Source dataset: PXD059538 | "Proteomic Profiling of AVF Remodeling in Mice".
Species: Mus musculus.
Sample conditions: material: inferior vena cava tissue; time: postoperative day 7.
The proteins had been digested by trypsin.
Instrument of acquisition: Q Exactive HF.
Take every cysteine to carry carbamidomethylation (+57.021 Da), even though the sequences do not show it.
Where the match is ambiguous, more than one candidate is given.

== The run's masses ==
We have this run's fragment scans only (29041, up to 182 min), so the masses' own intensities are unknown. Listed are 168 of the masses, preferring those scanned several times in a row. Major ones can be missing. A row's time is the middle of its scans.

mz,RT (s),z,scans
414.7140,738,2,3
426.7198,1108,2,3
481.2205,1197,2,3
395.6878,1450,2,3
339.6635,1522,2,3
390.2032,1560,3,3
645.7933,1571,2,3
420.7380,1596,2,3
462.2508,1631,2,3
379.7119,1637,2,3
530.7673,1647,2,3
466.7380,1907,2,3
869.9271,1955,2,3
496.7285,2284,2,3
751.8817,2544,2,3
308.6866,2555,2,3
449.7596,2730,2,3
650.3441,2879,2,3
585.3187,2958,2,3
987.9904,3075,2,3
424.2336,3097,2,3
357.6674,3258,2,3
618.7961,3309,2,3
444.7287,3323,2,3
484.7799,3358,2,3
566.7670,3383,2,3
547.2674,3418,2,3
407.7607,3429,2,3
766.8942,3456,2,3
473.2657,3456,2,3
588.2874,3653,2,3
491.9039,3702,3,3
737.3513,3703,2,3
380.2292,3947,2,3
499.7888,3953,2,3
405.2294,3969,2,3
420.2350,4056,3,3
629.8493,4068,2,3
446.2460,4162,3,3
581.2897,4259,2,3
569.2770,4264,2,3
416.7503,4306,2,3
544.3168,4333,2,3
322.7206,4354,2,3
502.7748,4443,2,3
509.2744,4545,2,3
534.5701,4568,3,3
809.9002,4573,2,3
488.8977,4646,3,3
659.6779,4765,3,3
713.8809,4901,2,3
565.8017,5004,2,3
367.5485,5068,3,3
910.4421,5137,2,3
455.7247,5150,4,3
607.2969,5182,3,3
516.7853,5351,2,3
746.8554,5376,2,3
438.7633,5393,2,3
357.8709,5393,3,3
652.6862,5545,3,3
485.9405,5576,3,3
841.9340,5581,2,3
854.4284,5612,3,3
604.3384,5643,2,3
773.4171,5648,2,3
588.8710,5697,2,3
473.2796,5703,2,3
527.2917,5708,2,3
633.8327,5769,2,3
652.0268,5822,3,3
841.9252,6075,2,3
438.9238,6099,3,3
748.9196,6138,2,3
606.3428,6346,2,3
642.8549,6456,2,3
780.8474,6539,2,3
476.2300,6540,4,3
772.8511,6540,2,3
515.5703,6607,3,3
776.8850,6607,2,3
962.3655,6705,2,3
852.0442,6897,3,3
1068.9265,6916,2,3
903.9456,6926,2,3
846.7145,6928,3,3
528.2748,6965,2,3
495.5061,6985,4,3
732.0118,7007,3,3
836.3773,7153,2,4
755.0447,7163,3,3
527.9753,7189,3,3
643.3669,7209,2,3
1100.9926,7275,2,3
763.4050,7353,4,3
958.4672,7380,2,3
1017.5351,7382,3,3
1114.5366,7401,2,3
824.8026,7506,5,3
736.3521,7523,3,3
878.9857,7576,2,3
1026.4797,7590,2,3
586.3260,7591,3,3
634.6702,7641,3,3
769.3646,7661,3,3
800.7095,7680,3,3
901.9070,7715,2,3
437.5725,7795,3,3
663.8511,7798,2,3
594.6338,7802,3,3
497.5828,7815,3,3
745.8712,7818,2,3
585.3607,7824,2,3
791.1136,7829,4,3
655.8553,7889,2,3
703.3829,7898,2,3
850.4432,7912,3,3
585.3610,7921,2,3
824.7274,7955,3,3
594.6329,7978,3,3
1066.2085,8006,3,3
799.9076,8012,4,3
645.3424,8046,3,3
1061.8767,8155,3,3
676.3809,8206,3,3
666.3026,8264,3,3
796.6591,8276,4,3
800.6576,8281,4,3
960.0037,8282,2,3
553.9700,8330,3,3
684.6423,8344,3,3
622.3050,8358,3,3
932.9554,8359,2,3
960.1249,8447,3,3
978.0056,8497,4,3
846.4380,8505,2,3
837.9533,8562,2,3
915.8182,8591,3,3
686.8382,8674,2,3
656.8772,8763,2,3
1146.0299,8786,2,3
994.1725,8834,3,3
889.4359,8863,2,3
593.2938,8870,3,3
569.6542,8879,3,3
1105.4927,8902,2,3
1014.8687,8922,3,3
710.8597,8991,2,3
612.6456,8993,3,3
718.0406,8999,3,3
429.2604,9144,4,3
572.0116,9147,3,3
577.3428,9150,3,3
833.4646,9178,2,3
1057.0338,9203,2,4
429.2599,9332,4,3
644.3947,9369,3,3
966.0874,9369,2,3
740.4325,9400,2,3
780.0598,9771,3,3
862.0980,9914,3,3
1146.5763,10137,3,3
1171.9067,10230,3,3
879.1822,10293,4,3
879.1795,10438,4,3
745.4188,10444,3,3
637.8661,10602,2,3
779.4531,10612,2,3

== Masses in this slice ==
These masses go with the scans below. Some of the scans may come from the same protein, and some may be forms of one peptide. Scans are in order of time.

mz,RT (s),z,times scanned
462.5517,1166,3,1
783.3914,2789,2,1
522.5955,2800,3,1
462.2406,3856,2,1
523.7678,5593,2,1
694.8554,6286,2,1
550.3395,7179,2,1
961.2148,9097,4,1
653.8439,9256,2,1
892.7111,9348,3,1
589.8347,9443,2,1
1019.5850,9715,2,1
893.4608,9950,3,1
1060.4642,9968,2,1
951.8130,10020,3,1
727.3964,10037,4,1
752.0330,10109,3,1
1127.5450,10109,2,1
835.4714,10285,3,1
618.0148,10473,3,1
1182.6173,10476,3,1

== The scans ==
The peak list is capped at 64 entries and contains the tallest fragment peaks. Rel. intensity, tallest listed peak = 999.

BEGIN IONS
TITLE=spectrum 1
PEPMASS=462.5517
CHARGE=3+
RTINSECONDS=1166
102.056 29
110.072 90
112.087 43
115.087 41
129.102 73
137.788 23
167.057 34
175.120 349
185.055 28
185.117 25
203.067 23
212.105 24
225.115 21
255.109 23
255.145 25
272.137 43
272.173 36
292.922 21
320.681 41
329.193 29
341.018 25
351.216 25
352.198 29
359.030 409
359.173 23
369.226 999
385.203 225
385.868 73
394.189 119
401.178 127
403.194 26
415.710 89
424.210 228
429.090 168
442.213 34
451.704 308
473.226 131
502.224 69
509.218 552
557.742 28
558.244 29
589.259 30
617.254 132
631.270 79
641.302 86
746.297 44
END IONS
Assignment: DDRTEERDPPR - near certain
Peak assignments: 369.226 -> y3, 509.218 -> b8^2, 175.120 -> y1, 451.704 -> b7^2, 424.210 -> y10^3, 385.203 -> y6^2, 617.254 -> b5, 401.178 -> int(ERD), 385.868 -> y9^3, 502.224 -> int(DRTE), 746.297 -> b6, 272.137 -> int(DR), 112.087 -> imm. R-17, 320.681 -> y5^2, 272.173 -> y2, 589.259 -> a5, 352.198 -> y3-17, 102.056 -> imm. E, 558.244 -> b9^2 M+1, 557.742 -> b9^2, 255.145 -> y2-17, 351.216 -> y3-18, 185.117 -> y3^2, 203.067 -> a2

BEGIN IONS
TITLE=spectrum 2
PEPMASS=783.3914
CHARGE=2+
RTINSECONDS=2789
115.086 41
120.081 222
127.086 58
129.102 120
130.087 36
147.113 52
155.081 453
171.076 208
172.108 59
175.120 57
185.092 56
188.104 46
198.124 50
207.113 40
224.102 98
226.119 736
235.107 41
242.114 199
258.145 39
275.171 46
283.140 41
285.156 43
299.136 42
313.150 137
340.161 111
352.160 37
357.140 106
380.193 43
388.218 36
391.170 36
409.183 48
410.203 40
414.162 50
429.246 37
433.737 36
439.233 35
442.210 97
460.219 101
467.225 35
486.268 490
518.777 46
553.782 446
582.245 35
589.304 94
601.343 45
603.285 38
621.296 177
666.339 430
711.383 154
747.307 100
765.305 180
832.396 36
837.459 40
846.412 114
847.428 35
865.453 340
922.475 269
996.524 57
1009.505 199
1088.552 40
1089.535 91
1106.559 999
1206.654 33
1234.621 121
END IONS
Assignment: FSPGAPSGPGPQPNQK - near certain
Peak assignments: 1106.559 -> y11, 226.119 -> int(PQ), 486.268 -> y4, 155.081 -> int(PG), 553.782 -> y11^2, 666.339 -> y14^2, 865.453 -> y8, 922.475 -> y9, 120.081 -> imm. F, 1009.505 -> y10, 242.114 -> int(SPG), 711.383 -> y6, 313.150 -> int(SPGA), 1234.621 -> y13, 129.102 -> y1-18, 340.161 -> int(QPN), 460.219 -> b5, 224.102 -> int(SPG-18), 442.210 -> b5-18, 589.304 -> y12^2, 1089.535 -> y11-17, 127.086 -> int(PG-28), 185.092 -> int(SP), 147.113 -> y1, 198.124 -> int(PQ-28), 275.171 -> y2, 380.193 -> int(PGPQ), 299.136 -> int(SGPG), 283.140 -> int(GPQ), 235.107 -> b2, 1088.552 -> y11-18, 207.113 -> a2, 410.203 -> int(PGAPS), 258.145 -> y2-17, 130.087 -> y1-17, 467.225 -> int(PGAPSG)

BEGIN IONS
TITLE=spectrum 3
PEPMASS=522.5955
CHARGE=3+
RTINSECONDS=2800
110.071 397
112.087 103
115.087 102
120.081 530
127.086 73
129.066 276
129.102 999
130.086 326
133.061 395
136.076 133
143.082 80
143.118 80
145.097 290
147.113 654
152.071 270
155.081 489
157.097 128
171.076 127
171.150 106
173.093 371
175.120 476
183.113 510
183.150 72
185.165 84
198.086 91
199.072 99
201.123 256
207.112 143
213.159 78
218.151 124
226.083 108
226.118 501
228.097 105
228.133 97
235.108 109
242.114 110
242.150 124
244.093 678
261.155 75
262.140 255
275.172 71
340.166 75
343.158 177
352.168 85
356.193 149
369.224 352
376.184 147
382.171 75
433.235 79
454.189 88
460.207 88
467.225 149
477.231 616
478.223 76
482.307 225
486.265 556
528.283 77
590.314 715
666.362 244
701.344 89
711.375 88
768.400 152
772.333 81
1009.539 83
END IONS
Same neutral mass as scan 2, at another charge and at about the same time. The peaks in common include scan 2's b2, y1, y2, y4 and y6.
Assignment: FSPGAPSGPGPQPNQK - very likely
Peak assignments: 129.102 -> y1-18, 147.113 -> y1, 486.265 -> y4, 120.081 -> imm. F, 226.118 -> int(PGA), 130.086 -> y1-17, 768.400 -> y7, 467.225 -> int(PGAPSG), 356.193 -> y6^2, 207.112 -> a2, 242.114 -> int(SPG), 235.108 -> b2, 701.344 -> y15-17^2, 711.375 -> y6, 433.235 -> y8^2, 275.172 -> y2

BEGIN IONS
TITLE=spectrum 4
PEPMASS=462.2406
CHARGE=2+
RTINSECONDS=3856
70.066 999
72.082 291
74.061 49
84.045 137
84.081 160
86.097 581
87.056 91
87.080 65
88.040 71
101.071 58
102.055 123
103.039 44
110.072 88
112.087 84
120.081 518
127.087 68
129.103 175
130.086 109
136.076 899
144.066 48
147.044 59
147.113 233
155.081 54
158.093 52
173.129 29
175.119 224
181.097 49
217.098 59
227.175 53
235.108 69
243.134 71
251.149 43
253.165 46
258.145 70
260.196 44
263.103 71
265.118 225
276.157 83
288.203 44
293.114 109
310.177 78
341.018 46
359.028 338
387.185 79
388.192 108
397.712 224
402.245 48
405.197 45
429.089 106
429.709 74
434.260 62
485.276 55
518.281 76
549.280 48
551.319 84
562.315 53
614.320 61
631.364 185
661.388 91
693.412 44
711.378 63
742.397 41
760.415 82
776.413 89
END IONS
Assignment: YELLEEK - near certain
Peak assignments: 136.076 -> imm. Y, 86.097 -> imm. L/I, 147.113 -> y1, 265.118 -> a2, 631.364 -> y5, 129.103 -> y1-18, 84.081 -> imm. K-17, 84.045 -> imm. E-18, 102.055 -> imm. E, 293.114 -> b2, 130.086 -> y1-17, 388.192 -> b3-18, 276.157 -> y2, 760.415 -> y6, 387.185 -> y3-18, 518.281 -> y4, 258.145 -> y2-18, 405.197 -> y3, 742.397 -> y6-18

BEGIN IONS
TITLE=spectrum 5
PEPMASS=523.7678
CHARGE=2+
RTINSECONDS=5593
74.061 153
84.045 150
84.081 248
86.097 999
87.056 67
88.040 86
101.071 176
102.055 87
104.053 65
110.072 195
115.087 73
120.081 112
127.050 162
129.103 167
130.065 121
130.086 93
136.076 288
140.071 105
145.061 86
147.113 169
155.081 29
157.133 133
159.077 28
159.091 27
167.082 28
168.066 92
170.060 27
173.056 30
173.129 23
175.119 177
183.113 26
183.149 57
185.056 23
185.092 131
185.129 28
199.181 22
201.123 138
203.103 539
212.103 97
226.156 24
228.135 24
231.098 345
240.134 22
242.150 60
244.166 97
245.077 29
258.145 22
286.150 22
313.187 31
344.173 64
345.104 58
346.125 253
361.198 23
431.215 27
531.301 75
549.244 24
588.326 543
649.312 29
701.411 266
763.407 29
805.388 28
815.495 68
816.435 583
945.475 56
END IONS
Assignment: TEDIGGLWR - near certain
Peak assignments: 86.097 -> imm. L/I, 816.435 -> y7, 588.326 -> y5, 203.103 -> a2, 231.098 -> b2, 701.411 -> y6, 346.125 -> b3, 175.119 -> y1, 74.061 -> a1, 84.045 -> imm. E-18, 102.055 -> imm. E, 88.040 -> imm. D, 531.301 -> y4, 344.173 -> y2-17, 945.475 -> y8, 245.077 -> int(ED), 159.091 -> imm. W, 228.135 -> int(IGG), 361.198 -> y2, 286.150 -> y5-17^2

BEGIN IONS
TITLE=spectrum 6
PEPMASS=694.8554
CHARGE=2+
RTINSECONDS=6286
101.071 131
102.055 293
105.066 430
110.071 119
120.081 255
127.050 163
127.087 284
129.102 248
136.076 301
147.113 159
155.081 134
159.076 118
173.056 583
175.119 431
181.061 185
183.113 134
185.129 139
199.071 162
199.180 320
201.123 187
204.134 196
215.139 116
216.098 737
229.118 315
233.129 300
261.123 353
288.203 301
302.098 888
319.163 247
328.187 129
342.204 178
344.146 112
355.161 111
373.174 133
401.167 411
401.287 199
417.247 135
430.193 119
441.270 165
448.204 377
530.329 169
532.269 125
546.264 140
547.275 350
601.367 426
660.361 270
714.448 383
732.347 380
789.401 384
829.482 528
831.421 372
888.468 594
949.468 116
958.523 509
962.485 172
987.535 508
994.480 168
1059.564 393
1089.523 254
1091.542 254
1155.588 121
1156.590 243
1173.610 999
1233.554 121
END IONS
Assignment: SQNTEDLAELIR - near certain
Peak assignments: 1173.610 -> y10, 216.098 -> b2, 829.482 -> y7, 958.523 -> y8, 175.119 -> y1, 601.367 -> y5, 1059.564 -> y9, 714.448 -> y6, 288.203 -> y2, 102.055 -> imm. E, 1156.590 -> y10-17, 401.287 -> y3, 530.329 -> y4, 199.071 -> b2-17, 101.071 -> imm. Q

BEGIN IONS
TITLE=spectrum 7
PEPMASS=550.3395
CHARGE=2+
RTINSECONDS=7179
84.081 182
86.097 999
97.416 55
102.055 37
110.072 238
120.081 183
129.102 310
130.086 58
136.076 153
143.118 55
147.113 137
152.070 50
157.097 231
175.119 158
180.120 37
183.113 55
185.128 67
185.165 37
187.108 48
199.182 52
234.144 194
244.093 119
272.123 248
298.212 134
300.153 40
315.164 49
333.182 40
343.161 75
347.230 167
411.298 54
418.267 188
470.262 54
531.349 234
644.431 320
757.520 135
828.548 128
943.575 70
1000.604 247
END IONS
Assignment: VGDALLLAISK - near certain
Peak assignments: 86.097 -> imm. L/I, 644.431 -> y6, 129.102 -> a2, 272.123 -> b3, 1000.604 -> y10, 531.349 -> y5, 157.097 -> b2, 234.144 -> y2, 418.267 -> y4, 84.081 -> imm. K-17, 347.230 -> y3, 147.113 -> y1, 757.520 -> y7, 298.212 -> int(ALL), 828.548 -> y8, 244.093 -> int(GDA), 343.161 -> b4, 943.575 -> y9, 185.128 -> int(AL), 130.086 -> y1-17, 411.298 -> int(ALLL), 315.164 -> a4, 300.153 -> int(DAL)

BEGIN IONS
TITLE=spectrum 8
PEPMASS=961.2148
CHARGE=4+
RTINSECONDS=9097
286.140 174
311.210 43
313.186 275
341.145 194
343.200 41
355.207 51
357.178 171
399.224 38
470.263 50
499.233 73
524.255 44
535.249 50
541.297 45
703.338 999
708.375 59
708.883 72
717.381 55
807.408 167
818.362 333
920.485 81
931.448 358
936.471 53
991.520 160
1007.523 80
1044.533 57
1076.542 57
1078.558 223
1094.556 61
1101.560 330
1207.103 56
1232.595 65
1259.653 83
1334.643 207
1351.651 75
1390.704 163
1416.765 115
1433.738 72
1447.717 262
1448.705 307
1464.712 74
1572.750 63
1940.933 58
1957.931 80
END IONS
Assignment: NVVPICQPSAGVHIVMPGYYSPENMGLLDPATSDGR - very likely
Peak assignments: 703.338 -> y7, 931.448 -> y9, 818.362 -> y8, 1101.560 -> y11, 313.186 -> b3, 341.145 -> int(PEN), 357.178 -> int(PATS), 1351.651 -> y25-17^2, 499.233 -> int(PICQ), 1232.595 -> y12, 1572.750 -> y15, 1044.533 -> y10, 535.249 -> y5, 399.224 -> int(GLLD)

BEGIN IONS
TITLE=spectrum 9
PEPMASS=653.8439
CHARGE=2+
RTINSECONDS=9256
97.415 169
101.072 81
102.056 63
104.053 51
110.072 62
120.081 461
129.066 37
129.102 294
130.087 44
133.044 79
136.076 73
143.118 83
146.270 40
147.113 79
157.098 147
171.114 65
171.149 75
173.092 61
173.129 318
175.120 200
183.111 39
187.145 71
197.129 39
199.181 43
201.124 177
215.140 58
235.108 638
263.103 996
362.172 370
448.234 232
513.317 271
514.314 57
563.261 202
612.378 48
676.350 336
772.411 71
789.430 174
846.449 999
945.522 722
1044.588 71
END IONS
Assignment: DFVVGLLDLCR - near certain
Peak assignments: 846.449 -> y7, 263.103 -> b2, 945.522 -> y8, 235.108 -> a2, 120.081 -> imm. F, 362.172 -> b3, 676.350 -> y5, 129.102 -> int(VG-28), 448.234 -> y3, 563.261 -> y4, 175.120 -> y1, 789.430 -> y6, 157.098 -> int(VG), 143.118 -> int(GL-28), 133.044 -> imm. C(cam), 772.411 -> y6-17, 1044.588 -> y9, 171.114 -> int(GL)

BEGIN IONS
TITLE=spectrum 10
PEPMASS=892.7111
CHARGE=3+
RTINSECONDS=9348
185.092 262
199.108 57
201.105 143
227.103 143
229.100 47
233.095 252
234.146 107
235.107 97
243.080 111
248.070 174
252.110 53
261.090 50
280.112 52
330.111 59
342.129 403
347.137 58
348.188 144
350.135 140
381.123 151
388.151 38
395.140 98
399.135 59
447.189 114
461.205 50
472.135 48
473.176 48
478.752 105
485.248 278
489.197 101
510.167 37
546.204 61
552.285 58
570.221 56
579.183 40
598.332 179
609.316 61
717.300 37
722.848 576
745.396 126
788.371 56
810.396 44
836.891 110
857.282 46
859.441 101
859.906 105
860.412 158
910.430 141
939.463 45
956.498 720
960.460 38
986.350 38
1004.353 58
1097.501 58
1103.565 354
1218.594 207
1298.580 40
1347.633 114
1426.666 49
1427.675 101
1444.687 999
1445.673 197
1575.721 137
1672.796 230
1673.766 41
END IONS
Assignment: EMSCFSDFPMPEDFPNFLHNSK - near certain
Peak assignments: 1444.687 -> y12, 956.498 -> y8, 722.848 -> y12^2, 342.129 -> int(PED), 1103.565 -> y9, 485.248 -> y4, 233.095 -> a2, 1672.796 -> y14, 1218.594 -> y10, 598.332 -> y5, 248.070 -> int(SC), 348.188 -> y3, 201.105 -> int(PM-28), 227.103 -> int(PE), 910.430 -> y15^2, 350.135 -> int(FSD), 1575.721 -> y13, 745.396 -> y6, 1347.633 -> y11, 447.189 -> int(SDFP), 243.080 -> b2-18, 836.891 -> y14^2, 234.146 -> y2, 478.752 -> y8^2, 1427.675 -> y12-17, 489.197 -> int(PEDF), 859.441 -> y7, 395.140 -> int(SCF), 235.107 -> int(FS), 609.316 -> int(PNFLH), 330.111 -> b3-18, 1004.353 -> b8, 552.285 -> y9^2, 199.108 -> int(PE-28), 570.221 -> int(PMPED), 788.371 -> y13^2, 252.110 -> int(HN), 261.090 -> b2, 1426.666 -> y12-18, 229.100 -> int(PM), 857.282 -> b7, 939.463 -> y8-17, 986.350 -> b8-18, 510.167 -> int(CFSD)

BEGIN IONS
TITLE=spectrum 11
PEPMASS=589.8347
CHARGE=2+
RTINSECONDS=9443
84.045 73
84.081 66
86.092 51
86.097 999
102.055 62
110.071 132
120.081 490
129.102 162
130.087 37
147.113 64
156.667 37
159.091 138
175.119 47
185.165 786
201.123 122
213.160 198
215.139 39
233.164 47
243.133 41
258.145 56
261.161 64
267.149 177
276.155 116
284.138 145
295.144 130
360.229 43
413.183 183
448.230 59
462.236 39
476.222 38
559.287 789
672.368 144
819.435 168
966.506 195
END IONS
Assignment: VIFFLPWEK - near certain
Peak assignments: 86.097 -> imm. L/I, 559.287 -> y4, 185.165 -> a2, 120.081 -> imm. F, 213.160 -> b2, 966.506 -> y7, 413.183 -> int(PWE), 267.149 -> int(FF-28), 819.435 -> y6, 129.102 -> y1-18, 284.138 -> int(PW), 672.368 -> y5, 159.091 -> imm. W, 295.144 -> int(FF), 276.155 -> y2, 84.045 -> imm. E-18, 84.081 -> imm. K-17, 147.113 -> y1, 261.161 -> int(IF), 102.055 -> imm. E, 258.145 -> y2-18, 233.164 -> int(IF-28), 360.229 -> b3, 462.236 -> y3, 130.087 -> y1-17

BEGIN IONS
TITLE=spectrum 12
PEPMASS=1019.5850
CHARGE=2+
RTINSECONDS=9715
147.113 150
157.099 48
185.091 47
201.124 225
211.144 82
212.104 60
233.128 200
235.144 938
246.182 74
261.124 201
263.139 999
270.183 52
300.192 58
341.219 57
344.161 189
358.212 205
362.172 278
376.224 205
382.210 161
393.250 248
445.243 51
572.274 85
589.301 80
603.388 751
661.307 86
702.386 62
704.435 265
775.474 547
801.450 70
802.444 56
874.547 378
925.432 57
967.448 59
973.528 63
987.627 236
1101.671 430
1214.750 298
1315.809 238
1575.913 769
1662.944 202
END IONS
Assignment: YVLSPYTLNLVATPLFVK - near certain
Peak assignments: 263.139 -> b2, 235.144 -> a2, 1575.913 -> y14, 603.388 -> y5, 775.474 -> y7, 1101.671 -> y10, 874.547 -> y8, 1214.750 -> y11, 362.172 -> int(PYT), 704.435 -> y6, 393.250 -> y3, 1315.809 -> y12, 987.627 -> y9, 201.124 -> int(LS), 376.224 -> b3, 358.212 -> b3-18, 1662.944 -> y15, 261.124 -> int(PY), 233.128 -> int(PY-28), 344.161 -> int(PYT-18), 147.113 -> y1, 211.144 -> int(PL), 589.301 -> int(PYTLN), 246.182 -> y2, 702.386 -> int(PYTLNL), 300.192 -> int(VLS), 341.219 -> int(LNL), 445.243 -> b4-18, 157.099 -> int(SP-28), 185.091 -> int(SP)

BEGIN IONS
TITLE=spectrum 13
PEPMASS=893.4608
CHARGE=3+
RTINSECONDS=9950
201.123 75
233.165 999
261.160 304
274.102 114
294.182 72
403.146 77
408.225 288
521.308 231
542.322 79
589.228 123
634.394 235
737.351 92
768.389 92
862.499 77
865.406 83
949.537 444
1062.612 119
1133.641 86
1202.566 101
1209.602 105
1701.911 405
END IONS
Assignment: FLSGEEWKPGALDDALSDILINFK - very likely
Peak assignments: 233.165 -> a2, 949.537 -> y8, 1701.911 -> y16, 261.160 -> b2, 408.225 -> y3, 634.394 -> y5, 521.308 -> y4, 1062.612 -> y9, 274.102 -> int(SGE), 1209.602 -> y22^2, 403.146 -> int(SGEE), 862.499 -> y7, 201.123 -> int(LS), 294.182 -> y2

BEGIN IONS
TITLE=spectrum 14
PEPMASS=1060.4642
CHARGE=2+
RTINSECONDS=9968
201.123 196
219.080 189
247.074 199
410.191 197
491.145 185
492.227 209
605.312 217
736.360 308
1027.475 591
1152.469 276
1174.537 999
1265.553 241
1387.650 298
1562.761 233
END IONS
Assignment: DMEDLENVFYQMIDETK - near certain
Peak assignments: 1174.537 -> y9, 1027.475 -> y8, 736.360 -> y6, 1387.650 -> y11, 605.312 -> y5, 492.227 -> y4, 247.074 -> b2, 219.080 -> a2, 491.145 -> b4

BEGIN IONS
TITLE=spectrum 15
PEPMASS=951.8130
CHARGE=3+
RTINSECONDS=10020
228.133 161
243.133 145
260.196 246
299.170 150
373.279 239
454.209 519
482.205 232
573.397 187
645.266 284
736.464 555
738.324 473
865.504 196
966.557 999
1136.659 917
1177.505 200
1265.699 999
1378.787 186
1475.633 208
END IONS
Assignment: YGGGFYSTQDTINAIEGLTEYSLLLK - very likely
Peak assignments: 1265.699 -> y11, 966.557 -> y8, 1136.659 -> y10, 736.464 -> y6, 454.209 -> a5, 645.266 -> b6, 260.196 -> y2, 373.279 -> y3, 482.205 -> b5, 1475.633 -> b14, 865.504 -> y7, 573.397 -> y5, 1378.787 -> y12, 228.133 -> int(IN), 299.170 -> int(INA), 243.133 -> int(IE)

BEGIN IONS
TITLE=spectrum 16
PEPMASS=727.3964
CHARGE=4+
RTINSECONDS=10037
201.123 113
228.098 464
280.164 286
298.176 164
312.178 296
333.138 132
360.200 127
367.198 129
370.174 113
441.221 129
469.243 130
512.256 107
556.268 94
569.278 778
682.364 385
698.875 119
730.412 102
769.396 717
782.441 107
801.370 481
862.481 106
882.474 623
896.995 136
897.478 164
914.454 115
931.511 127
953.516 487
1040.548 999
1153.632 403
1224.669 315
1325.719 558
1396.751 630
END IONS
Assignment: SSASPTGNVLLSPLSVATALSALSLGAEHR - near certain
Peak assignments: 1040.548 -> y10, 569.278 -> y5, 769.396 -> y7, 1396.751 -> y14, 882.474 -> y8, 1325.719 -> y13, 953.516 -> y9, 801.370 -> b9, 228.098 -> b3-18, 1153.632 -> y11, 682.364 -> y6, 1224.669 -> y12, 312.178 -> y2, 280.164 -> int(LSP-18), 298.176 -> int(LSP), 896.995 -> y18^2, 333.138 -> b4, 469.243 -> int(PTGNV), 441.221 -> y3, 931.511 -> y19-18^2, 698.875 -> y14^2, 914.454 -> b10, 370.174 -> int(PTGN), 201.123 -> int(LS), 512.256 -> y4

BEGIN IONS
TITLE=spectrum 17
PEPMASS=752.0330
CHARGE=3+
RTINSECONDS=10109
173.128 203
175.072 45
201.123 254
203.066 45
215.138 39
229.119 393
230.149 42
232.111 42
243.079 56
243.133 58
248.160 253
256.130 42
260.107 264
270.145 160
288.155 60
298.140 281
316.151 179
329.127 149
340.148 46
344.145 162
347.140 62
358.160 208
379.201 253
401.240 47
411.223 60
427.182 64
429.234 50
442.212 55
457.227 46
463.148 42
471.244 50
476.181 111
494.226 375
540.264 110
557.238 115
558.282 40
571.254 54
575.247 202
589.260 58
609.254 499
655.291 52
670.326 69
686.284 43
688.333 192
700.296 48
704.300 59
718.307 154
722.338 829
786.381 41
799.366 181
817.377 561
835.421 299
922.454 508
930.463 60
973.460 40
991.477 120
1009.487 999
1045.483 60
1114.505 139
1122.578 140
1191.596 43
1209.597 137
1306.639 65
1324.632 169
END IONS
Assignment: VCSIDLEIDSLSSLLDDMTK - near certain
Peak assignments: 1009.487 -> y9, 722.338 -> y6, 817.377 -> b7, 922.454 -> y8, 609.254 -> y5, 229.119 -> int(ID), 494.226 -> y4, 835.421 -> y7, 298.140 -> int(SID-18), 260.107 -> b2, 201.123 -> int(SI), 379.201 -> y3, 248.160 -> y2, 358.160 -> int(DLE), 173.128 -> int(SI-28), 575.247 -> b5, 688.333 -> b6, 799.366 -> b7-18, 316.151 -> int(SID), 1324.632 -> y12, 344.145 -> int(LDD), 270.145 -> int(SLS-18), 329.127 -> b3-18, 1122.578 -> y10, 1114.505 -> b10-18, 1209.597 -> y11, 991.477 -> y9-18, 557.238 -> b5-18, 476.181 -> int(CSID), 670.326 -> b6-18, 347.140 -> b3, 930.463 -> b8, 288.155 -> int(SLS), 1045.483 -> b9, 243.133 -> int(LE), 442.212 -> b4-18, 471.244 -> int(IDLE), 429.234 -> int(SIDL), 401.240 -> int(LSSL), 457.227 -> int(LLDD), 340.148 -> int(DLE-18), 175.072 -> int(SS), 203.066 -> int(DS), 1191.596 -> y11-18, 230.149 -> y2-18, 463.148 -> int(DDMT), 232.111 -> a2, 215.138 -> int(LE-28)

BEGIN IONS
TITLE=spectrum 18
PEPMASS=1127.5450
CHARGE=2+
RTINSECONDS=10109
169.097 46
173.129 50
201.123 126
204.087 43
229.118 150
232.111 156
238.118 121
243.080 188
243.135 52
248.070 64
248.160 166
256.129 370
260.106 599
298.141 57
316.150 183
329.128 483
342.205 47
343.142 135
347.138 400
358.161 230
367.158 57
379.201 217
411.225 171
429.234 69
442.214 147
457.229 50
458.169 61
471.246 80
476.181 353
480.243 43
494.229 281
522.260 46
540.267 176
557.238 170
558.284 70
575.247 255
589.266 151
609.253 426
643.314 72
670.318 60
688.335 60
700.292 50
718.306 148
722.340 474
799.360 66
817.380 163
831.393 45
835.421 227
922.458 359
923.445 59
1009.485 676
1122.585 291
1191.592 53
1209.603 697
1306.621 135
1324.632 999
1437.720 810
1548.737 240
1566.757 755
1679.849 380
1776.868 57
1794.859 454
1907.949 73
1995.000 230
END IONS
The same neutral mass as scan 17, in a different charge state and at about the same time. Recurring here: scan 17's y5, y6, y7, y8, y9, y10, y11 and y12.
Assignment: VCSIDLEIDSLSSLLDDMTK - near certain
Peak assignments: 1324.632 -> y12, 1437.720 -> y13, 1566.757 -> y14, 1209.603 -> y11, 1009.485 -> y9, 260.106 -> b2, 329.128 -> b3-18, 722.340 -> y6, 1794.859 -> y16, 609.253 -> y5, 347.138 -> b3, 1679.849 -> y15, 922.458 -> y8, 476.181 -> int(CSID), 1122.585 -> y10, 494.229 -> y4, 575.247 -> b5, 1548.737 -> y14-18, 1995.000 -> y18, 358.161 -> int(DLE), 835.421 -> y7, 379.201 -> y3, 316.150 -> int(SID), 557.238 -> b5-18, 248.160 -> y2, 817.380 -> b7, 232.111 -> a2, 229.118 -> int(ID), 442.214 -> b4-18, 1306.621 -> y12-18, 201.123 -> int(SI), 471.246 -> int(IDLE), 1907.949 -> y17, 429.234 -> int(SIDL), 799.360 -> b7-18, 248.070 -> int(CS), 670.318 -> b6-18, 688.335 -> b6, 298.141 -> int(SID-18), 1776.868 -> y16-18, 1191.592 -> y11-18, 243.135 -> int(LE), 173.129 -> int(SI-28), 457.229 -> int(LLDD), 342.205 -> int(IDL)

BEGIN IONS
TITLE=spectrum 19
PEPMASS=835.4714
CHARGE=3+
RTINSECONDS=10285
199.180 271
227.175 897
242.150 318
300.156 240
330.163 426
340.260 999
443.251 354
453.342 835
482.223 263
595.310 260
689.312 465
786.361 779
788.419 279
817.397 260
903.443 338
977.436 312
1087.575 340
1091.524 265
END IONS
Assignment: LLLLIPTDPAIQEALDQLDSLGR - very likely
Peak assignments: 340.260 -> b3, 227.175 -> b2, 453.342 -> b4, 1087.575 -> y10, 903.443 -> y8, 242.150 -> int(IQ), 788.419 -> y7, 199.180 -> a2, 482.223 -> int(PTDPA), 595.310 -> int(PTDPAI), 300.156 -> int(ALD)

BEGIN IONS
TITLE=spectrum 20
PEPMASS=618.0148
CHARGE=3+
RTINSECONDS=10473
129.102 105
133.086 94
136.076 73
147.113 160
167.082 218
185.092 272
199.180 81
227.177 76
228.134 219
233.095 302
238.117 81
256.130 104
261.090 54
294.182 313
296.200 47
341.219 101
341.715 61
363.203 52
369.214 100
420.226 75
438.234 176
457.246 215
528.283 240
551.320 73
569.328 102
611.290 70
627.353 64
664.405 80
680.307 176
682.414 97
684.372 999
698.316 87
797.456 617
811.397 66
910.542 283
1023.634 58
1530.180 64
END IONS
Assignment: EMPSALSILLLGVAYFK - near certain
Peak assignments: 684.372 -> y6, 797.456 -> y7, 294.182 -> y2, 233.095 -> a2, 910.542 -> y8, 185.092 -> int(PS), 528.283 -> y4, 228.134 -> int(GVA), 167.082 -> int(PS-18), 457.246 -> y3, 147.113 -> y1, 129.102 -> y1-18, 256.130 -> y4-17^2, 569.328 -> int(PSALSI), 341.219 -> int(LGVA), 369.214 -> int(PSAL), 698.316 -> b7-18, 199.180 -> int(IL-28), 227.177 -> int(IL), 136.076 -> imm. Y, 611.290 -> b6-18, 811.397 -> b8-18, 627.353 -> y5, 1023.634 -> y9, 261.090 -> b2

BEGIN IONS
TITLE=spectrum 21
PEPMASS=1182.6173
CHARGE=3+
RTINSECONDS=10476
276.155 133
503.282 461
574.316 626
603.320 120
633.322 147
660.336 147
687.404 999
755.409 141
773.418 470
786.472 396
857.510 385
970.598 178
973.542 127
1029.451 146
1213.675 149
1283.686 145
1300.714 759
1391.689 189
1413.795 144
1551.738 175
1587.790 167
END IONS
Assignment: GLASPAYLSLSSEDPVMTALELSNELAVLANIEK - very likely
Peak assignments: 687.404 -> y6, 1300.714 -> y12, 574.316 -> y5, 773.418 -> b8, 503.282 -> y4, 786.472 -> y7, 857.510 -> y8, 970.598 -> y9, 1587.790 -> b16, 1213.675 -> y11, 660.336 -> b7, 1283.686 -> y12-17, 1413.795 -> y13, 755.409 -> b8-18, 276.155 -> y2, 973.542 -> b10

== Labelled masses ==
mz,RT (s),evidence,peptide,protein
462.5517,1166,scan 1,DDRTEERDPPR,Eif3a
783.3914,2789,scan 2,FSPGAPSGPGPQPNQK,Zyx
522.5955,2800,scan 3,FSPGAPSGPGPQPNQK,Zyx
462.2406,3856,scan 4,YELLEEK,Trpc6 (or a close relative)
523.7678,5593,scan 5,TEDIGGLWR,Fmo2
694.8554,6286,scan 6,SQNTEDLAELIR,Trpc6
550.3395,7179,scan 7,VGDALLLAISK,Trpc6 (or a close relative)
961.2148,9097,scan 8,NVVPICQPSAGVHIVMPGYYSPENMGLLDPATSDGR,Gpd2
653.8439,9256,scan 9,DFVVGLLDLCR,Trpc6
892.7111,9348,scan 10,EMSCFSDFPMPEDFPNFLHNSK,Fmo2
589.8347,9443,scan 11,VIFFLPWEK,Gpd2
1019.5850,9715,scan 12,YVLSPYTLNLVATPLFVK,C5
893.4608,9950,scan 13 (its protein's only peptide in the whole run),FLSGEEWKPGALDDALSDILINFK,Clcc1 (rests on one peptide)
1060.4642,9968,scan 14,DMEDLENVFYQMIDETK,Cfb
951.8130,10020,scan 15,YGGGFYSTQDTINAIEGLTEYSLLLK,C5
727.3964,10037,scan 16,SSASPTGNVLLSPLSVATALSALSLGAEHR,Serpinf1
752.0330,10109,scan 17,VCSIDLEIDSLSSLLDDMTK,Zyx
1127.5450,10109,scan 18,VCSIDLEIDSLSSLLDDMTK,Zyx
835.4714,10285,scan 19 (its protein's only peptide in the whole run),LLLLIPTDPAIQEALDQLDSLGR,Usp24 (rests on one peptide)
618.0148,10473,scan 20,EMPSALSILLLGVAYFK,Serpinf1
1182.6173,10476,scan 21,GLASPAYLSLSSEDPVMTALELSNELAVLANIEK,Trpc6

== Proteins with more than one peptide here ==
- Scans 2, 3, 17 and 18: 2 peptides of Zyxin (Zyx, Q62523). These scans cover residues 142-161 and 271-286 of its 564 residues.
- Scans 4, 6, 7, 9 and 21: 5 peptides of Short transient receptor potential channel 6 (Trpc6, Q61143). These scans cover residues 160-170, 278-311, 326-336 and 895-913 of its 930 residues. 2 of the peptides could also come from a close relative.
- Scans 5 and 10: 2 peptides of Dimethylaniline monooxygenase [N-oxide-forming] 2 (Fmo2, Q8K2I3). These scans cover residues 34-42 and 65-86 of its 535 residues.
- Scans 8 and 11: 2 peptides of Glycerol-3-phosphate dehydrogenase, mitochondrial (Gpd2, Q64521). These scans cover residues 304-348 of its 727 residues.
- Scans 12 and 15: 2 peptides of Complement C5 (C5, P06684). These scans cover residues 347-364 and 1284-1309 of its 1680 residues.
- Scans 16 and 20: 2 peptides of Pigment epithelium-derived factor (Serpinf1, P97298). These scans cover residues 69-98 and 197-213 of its 417 residues.